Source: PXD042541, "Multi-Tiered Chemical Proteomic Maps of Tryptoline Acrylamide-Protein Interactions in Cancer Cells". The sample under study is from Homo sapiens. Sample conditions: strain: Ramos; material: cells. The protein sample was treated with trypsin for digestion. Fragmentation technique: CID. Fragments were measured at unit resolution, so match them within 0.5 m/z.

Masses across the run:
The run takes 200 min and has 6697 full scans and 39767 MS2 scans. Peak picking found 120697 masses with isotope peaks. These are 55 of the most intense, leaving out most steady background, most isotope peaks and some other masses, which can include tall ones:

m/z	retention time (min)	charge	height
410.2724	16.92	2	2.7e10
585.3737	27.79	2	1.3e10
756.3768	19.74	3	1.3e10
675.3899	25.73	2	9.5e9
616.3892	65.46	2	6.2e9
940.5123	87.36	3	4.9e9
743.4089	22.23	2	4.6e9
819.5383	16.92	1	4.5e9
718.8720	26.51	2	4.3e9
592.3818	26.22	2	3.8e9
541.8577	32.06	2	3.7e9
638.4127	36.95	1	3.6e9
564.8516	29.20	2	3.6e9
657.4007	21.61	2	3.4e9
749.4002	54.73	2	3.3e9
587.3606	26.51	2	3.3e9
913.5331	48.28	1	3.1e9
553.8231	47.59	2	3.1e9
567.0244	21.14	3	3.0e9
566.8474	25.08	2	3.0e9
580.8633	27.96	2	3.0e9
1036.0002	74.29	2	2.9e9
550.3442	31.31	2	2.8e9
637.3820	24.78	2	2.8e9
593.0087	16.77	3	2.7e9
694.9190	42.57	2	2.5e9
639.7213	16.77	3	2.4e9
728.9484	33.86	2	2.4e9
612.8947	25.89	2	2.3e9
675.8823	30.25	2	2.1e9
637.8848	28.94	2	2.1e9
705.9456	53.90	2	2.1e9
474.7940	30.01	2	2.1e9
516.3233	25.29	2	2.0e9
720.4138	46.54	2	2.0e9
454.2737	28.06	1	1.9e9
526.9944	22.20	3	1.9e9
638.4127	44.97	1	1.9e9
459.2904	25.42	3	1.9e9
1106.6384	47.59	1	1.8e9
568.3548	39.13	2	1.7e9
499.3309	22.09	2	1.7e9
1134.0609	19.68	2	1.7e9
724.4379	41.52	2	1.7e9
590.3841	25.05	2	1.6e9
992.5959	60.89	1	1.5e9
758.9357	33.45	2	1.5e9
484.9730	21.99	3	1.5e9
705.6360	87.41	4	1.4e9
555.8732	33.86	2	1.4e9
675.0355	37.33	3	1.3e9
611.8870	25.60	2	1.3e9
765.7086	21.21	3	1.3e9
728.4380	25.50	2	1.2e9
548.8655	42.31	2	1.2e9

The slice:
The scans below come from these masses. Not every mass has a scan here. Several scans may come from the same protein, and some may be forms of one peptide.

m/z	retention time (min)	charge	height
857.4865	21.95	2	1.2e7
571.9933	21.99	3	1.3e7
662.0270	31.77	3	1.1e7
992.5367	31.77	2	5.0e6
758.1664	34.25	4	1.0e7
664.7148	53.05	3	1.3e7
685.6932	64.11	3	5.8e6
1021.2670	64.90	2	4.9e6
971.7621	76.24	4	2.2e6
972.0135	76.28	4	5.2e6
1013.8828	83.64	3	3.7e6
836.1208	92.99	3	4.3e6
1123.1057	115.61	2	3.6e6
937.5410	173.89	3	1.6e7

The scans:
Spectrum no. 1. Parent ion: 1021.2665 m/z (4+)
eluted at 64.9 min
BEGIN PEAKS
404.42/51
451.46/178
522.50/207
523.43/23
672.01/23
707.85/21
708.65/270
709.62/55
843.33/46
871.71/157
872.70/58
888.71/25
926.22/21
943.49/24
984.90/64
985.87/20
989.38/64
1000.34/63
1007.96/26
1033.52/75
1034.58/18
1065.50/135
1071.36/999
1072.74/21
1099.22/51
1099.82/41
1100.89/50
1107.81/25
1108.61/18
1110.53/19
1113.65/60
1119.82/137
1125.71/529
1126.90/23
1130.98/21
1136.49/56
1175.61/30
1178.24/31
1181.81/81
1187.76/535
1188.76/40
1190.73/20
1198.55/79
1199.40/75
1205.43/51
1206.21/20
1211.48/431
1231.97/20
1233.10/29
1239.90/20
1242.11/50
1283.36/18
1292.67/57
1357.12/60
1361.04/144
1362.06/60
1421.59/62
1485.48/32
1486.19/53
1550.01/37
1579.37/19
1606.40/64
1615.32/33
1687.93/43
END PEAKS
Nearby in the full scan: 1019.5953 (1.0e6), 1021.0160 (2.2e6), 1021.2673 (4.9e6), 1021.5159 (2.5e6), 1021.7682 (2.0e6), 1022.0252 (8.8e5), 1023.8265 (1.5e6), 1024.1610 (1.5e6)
Putative peptide: [TMTpro]-VPNSSVNQTEPQVSSSHN[Deamidated]PTSTEEQQLYWAK[TMTpro]
Reliability: very weak
Close rivals: [TMTpro]-VPNSSVN[Deamidated]QTEPQVSSSHNPTSTEEQQLYWAK[TMTpro], very weak; [TMTpro]-VPNSSVNQ[Deamidated]TEPQVSSSHNPTSTEEQQLYWAK[TMTpro], very weak; [TMTpro]-VPNSSVNQTEPQ[Deamidated]VSSSHNPTSTEEQQLYWAK[TMTpro], very weak
Same sequence; the site is what is uncertain.
Source protein: Dual E2 ubiquitin-conjugating enzyme/E3 ubiquitin-protein ligase BIRC6 (BIRC6, Q9NR09), if the peptide is right
Identified fragments for the first candidate:
m/z 451.46: y1+
m/z 522.50: y2+
m/z 708.65: y3+
m/z 871.71: y4+
m/z 404.42: b1+
m/z 888.71: b6+
m/z 1361.04: b10+
m/z 1099.82: b18++
m/z 1550.01: b26++
m/z 1606.40: b27++
m/z 1687.93: b28++
m/z 523.43: y2+ isotope
m/z 709.62: y3+ isotope
m/z 872.70: y4+ isotope

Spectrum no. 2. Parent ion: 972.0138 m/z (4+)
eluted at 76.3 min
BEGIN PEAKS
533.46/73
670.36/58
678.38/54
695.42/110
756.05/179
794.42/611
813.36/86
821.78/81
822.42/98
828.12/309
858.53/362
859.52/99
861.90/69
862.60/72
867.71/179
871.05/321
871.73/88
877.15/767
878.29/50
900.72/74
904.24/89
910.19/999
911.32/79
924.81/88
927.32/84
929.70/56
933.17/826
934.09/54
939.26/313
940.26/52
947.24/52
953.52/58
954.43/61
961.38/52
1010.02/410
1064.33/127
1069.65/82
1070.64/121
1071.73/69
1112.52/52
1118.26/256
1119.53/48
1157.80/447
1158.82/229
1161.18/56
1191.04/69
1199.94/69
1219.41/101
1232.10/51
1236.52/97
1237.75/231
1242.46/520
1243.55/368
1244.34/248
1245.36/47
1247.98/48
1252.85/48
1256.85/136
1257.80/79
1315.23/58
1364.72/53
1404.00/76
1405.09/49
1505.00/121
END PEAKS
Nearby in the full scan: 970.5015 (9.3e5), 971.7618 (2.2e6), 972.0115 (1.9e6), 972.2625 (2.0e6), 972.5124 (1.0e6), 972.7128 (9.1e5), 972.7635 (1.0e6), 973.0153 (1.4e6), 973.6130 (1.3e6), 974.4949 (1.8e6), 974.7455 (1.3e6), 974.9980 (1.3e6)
Putative peptide: [TMTpro]-VEPPK[TMTpro]K[TMTpro]EGTEEQDTFVSVIYC[Carbamidomethyl]SGTDR as its M+1 isotope
Reliability: very strong
Close rivals: none
Source protein: Dual E2 ubiquitin-conjugating enzyme/E3 ubiquitin-protein ligase BIRC6 (BIRC6, Q9NR09)
Identified fragments:
m/z 695.42: y6+
m/z 858.53: y7+
m/z 1070.64: y9+
m/z 1157.80: y10+
m/z 1256.85: y11+
m/z 1404.00: y12+
m/z 1505.00: y13+
m/z 939.26: y16++
m/z 1118.26: y24+++
m/z 533.46: b2+
m/z 1191.04: b13++
m/z 794.42: b13+++
m/z 828.12: b14+++
m/z 877.15: b15+++
m/z 1364.72: b16++
m/z 910.19: b16+++
m/z 1010.02: b19+++
m/z 1064.33: b20+++
m/z 1237.75: b25+++
m/z 678.38: y6-NH3+
m/z 953.52: y8-H2O+
m/z 859.52: y7+ isotope
m/z 1071.73: y9+ isotope
m/z 1158.82: y10+ isotope
m/z 1257.80: y11+ isotope
m/z 1405.09: y12+ isotope

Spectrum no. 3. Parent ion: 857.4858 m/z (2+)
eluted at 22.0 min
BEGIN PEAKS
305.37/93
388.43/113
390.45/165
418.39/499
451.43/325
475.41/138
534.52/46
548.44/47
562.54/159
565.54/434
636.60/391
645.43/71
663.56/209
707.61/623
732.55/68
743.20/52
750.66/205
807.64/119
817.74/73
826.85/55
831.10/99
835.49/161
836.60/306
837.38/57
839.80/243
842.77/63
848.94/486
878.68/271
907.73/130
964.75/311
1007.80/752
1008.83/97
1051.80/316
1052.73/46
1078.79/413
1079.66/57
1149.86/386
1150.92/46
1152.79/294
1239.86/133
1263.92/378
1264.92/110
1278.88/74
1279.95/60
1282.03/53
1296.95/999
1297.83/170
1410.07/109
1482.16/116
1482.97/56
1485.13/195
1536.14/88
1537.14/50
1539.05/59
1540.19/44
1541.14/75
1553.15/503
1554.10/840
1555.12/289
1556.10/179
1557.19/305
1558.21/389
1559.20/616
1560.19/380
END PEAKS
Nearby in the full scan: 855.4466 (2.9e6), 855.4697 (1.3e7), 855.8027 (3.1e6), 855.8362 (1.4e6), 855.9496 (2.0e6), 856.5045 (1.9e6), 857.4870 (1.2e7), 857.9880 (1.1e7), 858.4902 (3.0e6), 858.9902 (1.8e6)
Putative peptide: [TMTpro]-IGSTSGAEAANK[TMTpro]
Reliability: very strong
Close rivals: none
Source protein: Dual E2 ubiquitin-conjugating enzyme/E3 ubiquitin-protein ligase BIRC6 (BIRC6, Q9NR09)
Identified fragments:
m/z 451.43: y1+
m/z 565.54: y2+
m/z 636.60: y3+
m/z 707.61: y4+
m/z 836.60: y5+
m/z 907.73: y6+
m/z 964.75: y7+
m/z 1051.80: y8+
m/z 1152.79: y9+
m/z 1239.86: y10+
m/z 1296.95: y11+
m/z 418.39: b1+
m/z 475.41: b2+
m/z 562.54: b3+
m/z 663.56: b4+
m/z 750.66: b5+
m/z 807.64: b6+
m/z 878.68: b7+
m/z 1007.80: b8+
m/z 1078.79: b9+
m/z 1149.86: b10+
m/z 1263.92: b11+
m/z 548.44: y2-NH3+
m/z 1278.88: y11-H2O+
m/z 645.43: b4-H2O+
m/z 732.55: b5-H2O+
m/z 390.45: a1+
m/z 534.52: a3+
m/z 848.94: precursor-H2O++
m/z 1008.83: b8+ isotope
m/z 1052.73: y8+ isotope
m/z 1079.66: b9+ isotope
m/z 1150.92: b10+ isotope
m/z 1264.92: b11+ isotope
m/z 1279.95: y11-H2O+ isotope
m/z 1297.83: y11+ isotope

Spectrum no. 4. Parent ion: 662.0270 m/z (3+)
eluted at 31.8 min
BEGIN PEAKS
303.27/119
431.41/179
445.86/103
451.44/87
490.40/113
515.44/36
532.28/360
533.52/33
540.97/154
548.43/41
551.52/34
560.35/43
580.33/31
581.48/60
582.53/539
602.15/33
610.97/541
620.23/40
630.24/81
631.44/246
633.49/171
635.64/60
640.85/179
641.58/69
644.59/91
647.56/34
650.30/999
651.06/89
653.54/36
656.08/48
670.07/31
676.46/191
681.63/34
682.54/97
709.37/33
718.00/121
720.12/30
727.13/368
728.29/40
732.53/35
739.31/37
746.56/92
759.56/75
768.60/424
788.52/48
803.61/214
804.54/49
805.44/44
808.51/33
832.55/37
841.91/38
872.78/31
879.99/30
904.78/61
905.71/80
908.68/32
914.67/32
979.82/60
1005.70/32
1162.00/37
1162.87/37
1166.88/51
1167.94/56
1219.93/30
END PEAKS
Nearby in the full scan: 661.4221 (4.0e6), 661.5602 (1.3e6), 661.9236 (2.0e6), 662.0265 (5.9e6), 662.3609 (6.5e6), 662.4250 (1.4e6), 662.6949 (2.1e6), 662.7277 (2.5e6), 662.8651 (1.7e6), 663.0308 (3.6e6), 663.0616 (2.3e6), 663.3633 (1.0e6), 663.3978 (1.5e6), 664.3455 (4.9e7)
Putative peptide: [TMTpro]-SASLSSAATTGLTTQQR
Reliability: very strong
Close rivals: none
Source protein: Dual E2 ubiquitin-conjugating enzyme/E3 ubiquitin-protein ligase BIRC6 (BIRC6, Q9NR09)
Identified fragments:
m/z 303.27: y2+
m/z 431.41: y3+
m/z 532.28: y4+
m/z 633.49: y5+
m/z 746.56: y6+
m/z 803.61: y7+
m/z 1005.70: y9+
m/z 908.68: b7+
m/z 490.40: b8++
m/z 540.97: b9++
m/z 676.46: b12++
m/z 727.13: b13++
m/z 905.71: b16++
m/z 515.44: y4-NH3+
m/z 732.53: b5-H2O+
m/z 582.53: b10-H2O++
m/z 610.97: b11-H2O++
m/z 768.60: b14-H2O++
m/z 832.55: b15-H2O++
m/z 718.00: y14++ or b13-H2O++
m/z 804.54: y7+ isotope

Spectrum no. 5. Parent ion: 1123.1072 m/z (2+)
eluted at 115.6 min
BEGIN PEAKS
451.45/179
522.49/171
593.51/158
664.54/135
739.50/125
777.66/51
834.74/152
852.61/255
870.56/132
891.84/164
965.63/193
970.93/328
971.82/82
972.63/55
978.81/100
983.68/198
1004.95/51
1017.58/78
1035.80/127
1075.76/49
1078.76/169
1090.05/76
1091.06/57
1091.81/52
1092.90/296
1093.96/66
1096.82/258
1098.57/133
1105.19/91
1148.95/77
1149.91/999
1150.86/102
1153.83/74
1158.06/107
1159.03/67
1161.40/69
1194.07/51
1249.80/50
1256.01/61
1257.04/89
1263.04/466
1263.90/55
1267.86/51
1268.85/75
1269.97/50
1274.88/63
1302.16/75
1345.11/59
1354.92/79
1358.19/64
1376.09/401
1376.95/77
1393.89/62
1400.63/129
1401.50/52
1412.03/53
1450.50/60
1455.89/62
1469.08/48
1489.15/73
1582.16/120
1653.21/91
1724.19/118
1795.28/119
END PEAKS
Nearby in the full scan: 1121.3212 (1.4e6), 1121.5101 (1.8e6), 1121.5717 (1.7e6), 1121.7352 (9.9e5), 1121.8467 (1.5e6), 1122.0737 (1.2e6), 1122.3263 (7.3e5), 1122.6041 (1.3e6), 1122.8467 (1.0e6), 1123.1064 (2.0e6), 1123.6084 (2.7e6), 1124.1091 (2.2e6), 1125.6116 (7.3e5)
Putative peptide: SYDYDLIIIGGGSGGLAAAK[TMTpro]
Reliability: very strong
Close rivals: none
Source protein: Thioredoxin reductase 1, cytoplasmic (TXNRD1, Q16881)
Identified fragments:
m/z 451.45: y1+
m/z 522.49: y2+
m/z 593.51: y3+
m/z 664.54: y4+
m/z 777.66: y5+
m/z 834.74: y6+
m/z 891.84: y7+
m/z 978.81: y8+
m/z 1035.80: y9+
m/z 1092.90: y10+
m/z 1149.91: y11+
m/z 1263.04: y12+
m/z 1376.09: y13+
m/z 1489.15: y14+
m/z 870.56: b7+
m/z 983.68: b8+
m/z 1096.82: b9+
m/z 1153.83: b10+
m/z 1267.86: b12+
m/z 1354.92: b13+
m/z 1412.03: b14+
m/z 1469.08: b15+
m/z 1582.16: b16+
m/z 1653.21: b17+
m/z 1724.19: b18+
m/z 1795.28: b19+
m/z 1075.76: y10-NH3+
m/z 1358.19: y13-H2O+
m/z 739.50: b6-H2O+
m/z 852.61: b7-H2O+
m/z 965.63: b8-H2O+
m/z 1078.76: b9-H2O+
m/z 1249.80: b12-H2O+
m/z 1393.89: b14-H2O+
m/z 1093.96: y10+ isotope
m/z 1150.86: y11+ isotope
m/z 1263.90: y12+ isotope
m/z 1376.95: y13+ isotope

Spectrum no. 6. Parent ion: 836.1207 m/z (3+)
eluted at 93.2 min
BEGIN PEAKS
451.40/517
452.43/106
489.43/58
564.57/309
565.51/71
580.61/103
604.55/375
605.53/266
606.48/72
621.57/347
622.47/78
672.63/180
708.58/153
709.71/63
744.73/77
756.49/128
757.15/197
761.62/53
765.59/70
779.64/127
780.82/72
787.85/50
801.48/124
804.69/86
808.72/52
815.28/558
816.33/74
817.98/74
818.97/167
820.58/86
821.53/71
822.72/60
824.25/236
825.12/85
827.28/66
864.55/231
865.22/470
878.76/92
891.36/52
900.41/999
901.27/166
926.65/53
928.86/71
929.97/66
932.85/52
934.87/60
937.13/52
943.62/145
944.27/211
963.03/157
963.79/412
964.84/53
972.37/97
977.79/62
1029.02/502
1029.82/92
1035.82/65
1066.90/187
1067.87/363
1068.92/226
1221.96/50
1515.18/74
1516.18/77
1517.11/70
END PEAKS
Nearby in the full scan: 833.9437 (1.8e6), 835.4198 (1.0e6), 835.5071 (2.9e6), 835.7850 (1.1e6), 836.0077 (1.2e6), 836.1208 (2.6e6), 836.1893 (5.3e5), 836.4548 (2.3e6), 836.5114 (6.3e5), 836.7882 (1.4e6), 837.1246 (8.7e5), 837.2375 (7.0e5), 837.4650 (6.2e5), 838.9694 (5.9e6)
Putative peptide: [TMTpro]-AENGFQDNYSVVVASGLK[TMTpro]
Reliability: very strong
Close rivals: none
Source protein: Dual E2 ubiquitin-conjugating enzyme/E3 ubiquitin-protein ligase BIRC6 (BIRC6, Q9NR09)
Identified fragments:
m/z 451.40: y1+
m/z 564.57: y2+
m/z 621.57: y3+
m/z 708.58: y4+
m/z 779.64: y5+
m/z 878.76: y6+
m/z 977.79: y7+
m/z 489.43: y7++
m/z 672.63: b9++
m/z 765.59: b11++
m/z 815.28: b12++
m/z 864.55: b13++
m/z 900.41: b14++
m/z 943.62: b15++
m/z 972.37: b16++
m/z 604.55: y3-NH3+
m/z 761.62: y5-H2O+
m/z 756.49: b11-H2O++
m/z 963.03: b16-H2O++
m/z 452.43: y1+ isotope
m/z 565.51: y2+ isotope
m/z 622.47: y3+ isotope
m/z 709.71: y4+ isotope
m/z 780.82: y5+ isotope

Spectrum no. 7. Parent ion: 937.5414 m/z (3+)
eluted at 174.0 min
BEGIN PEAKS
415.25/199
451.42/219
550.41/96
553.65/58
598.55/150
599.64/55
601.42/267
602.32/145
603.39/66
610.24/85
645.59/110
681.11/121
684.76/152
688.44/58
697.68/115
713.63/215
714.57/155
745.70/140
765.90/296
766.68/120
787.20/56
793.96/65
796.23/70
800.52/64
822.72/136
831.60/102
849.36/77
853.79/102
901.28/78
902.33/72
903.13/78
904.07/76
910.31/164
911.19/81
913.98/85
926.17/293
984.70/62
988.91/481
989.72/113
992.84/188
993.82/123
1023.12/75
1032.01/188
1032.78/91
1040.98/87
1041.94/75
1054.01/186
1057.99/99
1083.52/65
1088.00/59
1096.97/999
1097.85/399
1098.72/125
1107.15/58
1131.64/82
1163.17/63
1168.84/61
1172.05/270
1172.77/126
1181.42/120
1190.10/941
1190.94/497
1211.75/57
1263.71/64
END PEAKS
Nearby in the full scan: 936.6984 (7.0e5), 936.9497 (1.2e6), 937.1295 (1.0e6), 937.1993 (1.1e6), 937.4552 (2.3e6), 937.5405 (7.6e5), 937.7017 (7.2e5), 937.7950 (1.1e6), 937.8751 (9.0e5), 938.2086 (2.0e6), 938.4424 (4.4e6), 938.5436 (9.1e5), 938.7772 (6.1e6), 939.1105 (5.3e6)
Putative peptide: [TMTpro]-ALEGTLSELAAETDLPVVFVK[TMTpro]
Reliability: strong
Close rivals: none
Source protein: Thioredoxin reductase 1, cytoplasmic (TXNRD1, Q16881)
Identified fragments:
m/z 451.42: y1+
m/z 550.41: y2+
m/z 697.68: y3+
m/z 992.84: y6+
m/z 1096.97: y18++
m/z 645.59: b10++
m/z 681.11: b11++
m/z 745.70: b12++
m/z 910.31: b15++
m/z 1057.99: b18++
m/z 853.79: y13++ or b14++
m/z 993.82: y6+ isotope

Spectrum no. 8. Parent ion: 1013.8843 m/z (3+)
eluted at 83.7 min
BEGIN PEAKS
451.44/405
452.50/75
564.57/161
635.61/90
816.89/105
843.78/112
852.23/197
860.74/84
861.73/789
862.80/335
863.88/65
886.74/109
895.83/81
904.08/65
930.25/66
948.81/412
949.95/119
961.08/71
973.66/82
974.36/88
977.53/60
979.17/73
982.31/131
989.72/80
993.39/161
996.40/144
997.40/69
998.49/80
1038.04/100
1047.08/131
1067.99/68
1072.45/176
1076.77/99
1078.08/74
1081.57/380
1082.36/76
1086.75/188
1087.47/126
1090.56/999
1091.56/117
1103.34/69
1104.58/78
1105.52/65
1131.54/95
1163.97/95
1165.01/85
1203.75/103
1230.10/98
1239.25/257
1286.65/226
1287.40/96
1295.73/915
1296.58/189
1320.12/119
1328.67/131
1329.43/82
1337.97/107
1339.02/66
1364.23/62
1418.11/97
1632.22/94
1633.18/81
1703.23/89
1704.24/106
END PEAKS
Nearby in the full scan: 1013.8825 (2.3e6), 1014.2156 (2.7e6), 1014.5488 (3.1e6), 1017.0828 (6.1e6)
Putative peptide: NAQAPLALTESHLATLASSSQSPEAIK[TMTpro]
Reliability: very strong
Close rivals: none
Source protein: Dual E2 ubiquitin-conjugating enzyme/E3 ubiquitin-protein ligase BIRC6 (BIRC6, Q9NR09)
Identified fragments:
m/z 451.44: y1+
m/z 564.57: y2+
m/z 635.61: y3+
m/z 861.73: y5+
m/z 948.81: y6+
m/z 1076.77: y7+
m/z 1163.97: y8+
m/z 1337.97: y10+
m/z 1131.54: y19++
m/z 1328.67: y23++
m/z 1364.23: y24++
m/z 816.89: b16++
m/z 1703.23: b17+
m/z 852.23: b17++
m/z 895.83: b18++
m/z 886.74: b18-H2O++
m/z 930.25: b19-H2O++
m/z 973.66: b20-H2O++
m/z 1230.10: b25-H2O++ or b25-NH3++
m/z 1286.65: b26-H2O++ or b26-NH3++
m/z 452.50: y1+ isotope
m/z 862.80: y5+ isotope
m/z 949.95: y6+ isotope
m/z 1165.01: y8+ isotope
m/z 1339.02: y10+ isotope
m/z 1704.24: b17+ isotope

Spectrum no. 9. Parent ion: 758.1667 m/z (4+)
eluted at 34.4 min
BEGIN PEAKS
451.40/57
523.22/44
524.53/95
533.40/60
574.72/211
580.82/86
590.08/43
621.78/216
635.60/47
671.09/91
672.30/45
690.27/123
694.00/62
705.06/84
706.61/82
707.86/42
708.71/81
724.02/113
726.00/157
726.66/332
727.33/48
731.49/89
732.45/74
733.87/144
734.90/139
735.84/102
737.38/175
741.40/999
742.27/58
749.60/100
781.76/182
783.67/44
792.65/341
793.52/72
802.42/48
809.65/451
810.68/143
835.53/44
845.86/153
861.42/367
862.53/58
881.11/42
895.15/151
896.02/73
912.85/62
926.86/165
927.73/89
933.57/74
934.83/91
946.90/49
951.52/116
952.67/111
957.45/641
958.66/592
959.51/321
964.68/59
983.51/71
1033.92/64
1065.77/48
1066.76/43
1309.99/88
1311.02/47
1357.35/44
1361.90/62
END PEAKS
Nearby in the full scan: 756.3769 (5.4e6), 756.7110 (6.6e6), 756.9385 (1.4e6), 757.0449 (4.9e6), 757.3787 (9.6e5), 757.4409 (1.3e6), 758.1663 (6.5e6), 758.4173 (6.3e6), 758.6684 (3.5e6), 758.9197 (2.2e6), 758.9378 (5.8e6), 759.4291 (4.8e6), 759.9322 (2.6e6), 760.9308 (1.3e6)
Putative peptide: [TMTpro]-ATTGAEETLMHDQVK[TMTpro]PSSSK[TMTpro]
Reliability: very strong
Close rivals: none
Source protein: Dual E2 ubiquitin-conjugating enzyme/E3 ubiquitin-protein ligase BIRC6 (BIRC6, Q9NR09)
Identified fragments:
m/z 451.40: y1+
m/z 809.65: y5+
m/z 671.09: y7++
m/z 792.65: y9++
m/z 861.42: y10++
m/z 574.72: y10+++
m/z 926.86: y11++
m/z 1033.92: y13++
m/z 706.61: b5+
m/z 835.53: b6+
m/z 964.68: b7+
m/z 724.02: b11++
m/z 781.76: b12++
m/z 895.15: b14++
m/z 741.40: b15+++
m/z 845.86: b13++ or y18-H2O+++
m/z 810.68: y5+ isotope

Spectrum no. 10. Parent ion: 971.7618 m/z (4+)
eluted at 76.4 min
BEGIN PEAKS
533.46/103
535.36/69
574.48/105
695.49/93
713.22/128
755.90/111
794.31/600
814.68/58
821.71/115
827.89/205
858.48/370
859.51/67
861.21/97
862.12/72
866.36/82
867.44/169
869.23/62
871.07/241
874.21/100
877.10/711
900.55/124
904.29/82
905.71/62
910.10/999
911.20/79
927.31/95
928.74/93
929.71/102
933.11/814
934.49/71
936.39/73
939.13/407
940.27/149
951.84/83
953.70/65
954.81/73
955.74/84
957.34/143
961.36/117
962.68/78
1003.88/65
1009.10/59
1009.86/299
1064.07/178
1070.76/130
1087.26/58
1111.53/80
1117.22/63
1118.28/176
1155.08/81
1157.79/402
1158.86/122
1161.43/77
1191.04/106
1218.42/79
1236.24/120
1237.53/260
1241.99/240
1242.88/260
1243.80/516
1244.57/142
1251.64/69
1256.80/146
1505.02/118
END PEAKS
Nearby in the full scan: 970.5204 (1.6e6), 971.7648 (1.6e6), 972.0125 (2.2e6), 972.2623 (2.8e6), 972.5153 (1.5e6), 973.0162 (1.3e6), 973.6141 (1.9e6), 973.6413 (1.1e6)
Putative peptide: [TMTpro]-VEPPK[TMTpro]K[TMTpro]EGTEEQDTFVSVIYC[Carbamidomethyl]SGTDR
Reliability: very strong
Close rivals: none
Source protein: Dual E2 ubiquitin-conjugating enzyme/E3 ubiquitin-protein ligase BIRC6 (BIRC6, Q9NR09)
Identified fragments:
m/z 535.36: y5+
m/z 695.49: y6+
m/z 858.48: y7+
m/z 1070.76: y9+
m/z 1157.79: y10+
m/z 1256.80: y11+
m/z 939.13: y16++
m/z 1003.88: y17++
m/z 1118.28: y24+++
m/z 533.46: b2+
m/z 861.21: b7++
m/z 1191.04: b13++
m/z 794.31: b13+++
m/z 877.10: b15+++
m/z 910.10: b16+++
m/z 1009.86: b19+++
m/z 953.70: y8-H2O+
m/z 1505.02: y13+ or b19-H2O++
m/z 859.51: y7+ isotope
m/z 1158.86: y10+ isotope

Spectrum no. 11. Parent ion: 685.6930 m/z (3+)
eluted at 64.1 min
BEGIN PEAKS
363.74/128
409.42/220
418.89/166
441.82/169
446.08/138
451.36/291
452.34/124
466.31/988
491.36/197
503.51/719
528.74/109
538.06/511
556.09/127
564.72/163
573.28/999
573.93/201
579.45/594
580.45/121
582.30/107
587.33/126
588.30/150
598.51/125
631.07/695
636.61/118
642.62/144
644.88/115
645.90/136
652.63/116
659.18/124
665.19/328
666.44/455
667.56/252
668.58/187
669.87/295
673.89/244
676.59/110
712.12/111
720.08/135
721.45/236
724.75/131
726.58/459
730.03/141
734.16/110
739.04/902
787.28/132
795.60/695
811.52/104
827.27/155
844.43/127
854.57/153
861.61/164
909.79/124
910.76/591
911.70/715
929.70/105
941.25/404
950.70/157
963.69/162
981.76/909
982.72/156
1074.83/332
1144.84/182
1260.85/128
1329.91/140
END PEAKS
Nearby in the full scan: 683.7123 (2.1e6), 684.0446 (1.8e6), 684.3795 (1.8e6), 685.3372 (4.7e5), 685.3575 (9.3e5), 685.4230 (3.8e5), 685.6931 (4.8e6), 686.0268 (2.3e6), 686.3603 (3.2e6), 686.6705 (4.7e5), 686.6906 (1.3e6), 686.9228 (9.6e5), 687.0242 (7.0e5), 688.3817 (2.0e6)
Putative peptide: [TMTpro]-VVYEN[Deamidated]AYGQFIGPHR
Reliability: very strong
Close rivals: none
Source protein: Thioredoxin reductase 1, cytoplasmic (TXNRD1, Q16881)
Identified fragments:
m/z 409.42: y3+
m/z 466.31: y4+
m/z 579.45: y5+
m/z 726.58: y6+
m/z 854.57: y7+
m/z 911.70: y8+
m/z 1074.83: y9+
m/z 538.06: y9++
m/z 1260.85: y11+
m/z 631.07: y11++
m/z 503.51: b2+
m/z 666.44: b3+
m/z 910.76: b5+
m/z 981.76: b6+
m/z 1144.84: b7+
m/z 1329.91: b9+
m/z 739.04: b10++
m/z 941.25: b14++
m/z 963.69: b6-H2O+
m/z 730.03: b10-H2O++
m/z 573.28: b7++ or y10++
m/z 795.60: b4+ or b11++
m/z 580.45: y5+ isotope
m/z 667.56: b3+ isotope
m/z 982.72: b6+ isotope

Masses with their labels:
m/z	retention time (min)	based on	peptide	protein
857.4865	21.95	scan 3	[TMTpro]-IGSTSGAEAANK[TMTpro]	BIRC6
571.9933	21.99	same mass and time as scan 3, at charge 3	[TMTpro]-IGSTSGAEAANK[TMTpro]	BIRC6
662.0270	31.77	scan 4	[TMTpro]-SASLSSAATTGLTTQQR	BIRC6
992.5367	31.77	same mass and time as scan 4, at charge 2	[TMTpro]-SASLSSAATTGLTTQQR	BIRC6
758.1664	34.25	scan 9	[TMTpro]-ATTGAEETLMHDQVK[TMTpro]PSSSK[TMTpro]	BIRC6
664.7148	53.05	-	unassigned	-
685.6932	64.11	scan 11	[TMTpro]-VVYEN[Deamidated]AYGQFIGPHR	TXNRD1
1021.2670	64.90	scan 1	[TMTpro]-VPNSSVNQTEPQVSSSHN[Deamidated]PTSTEEQQLYWAK[TMTpro] (only a guess)	BIRC6, if the peptide is right
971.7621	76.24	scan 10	[TMTpro]-VEPPK[TMTpro]K[TMTpro]EGTEEQDTFVSVIYC[Carbamidomethyl]SGTDR	BIRC6
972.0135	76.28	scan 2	[TMTpro]-VEPPK[TMTpro]K[TMTpro]EGTEEQDTFVSVIYC[Carbamidomethyl]SGTDR as its M+1 isotope	BIRC6
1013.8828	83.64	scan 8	NAQAPLALTESHLATLASSSQSPEAIK[TMTpro]	BIRC6
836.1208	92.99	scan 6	[TMTpro]-AENGFQDNYSVVVASGLK[TMTpro]	BIRC6
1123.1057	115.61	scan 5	SYDYDLIIIGGGSGGLAAAK[TMTpro]	TXNRD1
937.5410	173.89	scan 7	[TMTpro]-ALEGTLSELAAETDLPVVFVK[TMTpro]	TXNRD1

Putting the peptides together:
- Scans 2, 3, 4, 6, 8, 9 and 10: 6 peptides of Dual E2 ubiquitin-conjugating enzyme/E3 ubiquitin-protein ligase BIRC6 (BIRC6, Q9NR09). These scans cover residues 926-951, 3598-3624, 3740-3756, 3904-3921, 3947-3958 and 4830-4849 of its 4857 residues. Scan 1 may belong here too.
- Scans 5, 7 and 11: 3 peptides of Thioredoxin reductase 1, cytoplasmic (TXNRD1, Q16881). These scans cover residues 106-126, 160-179 and 275-289 of its 649 residues.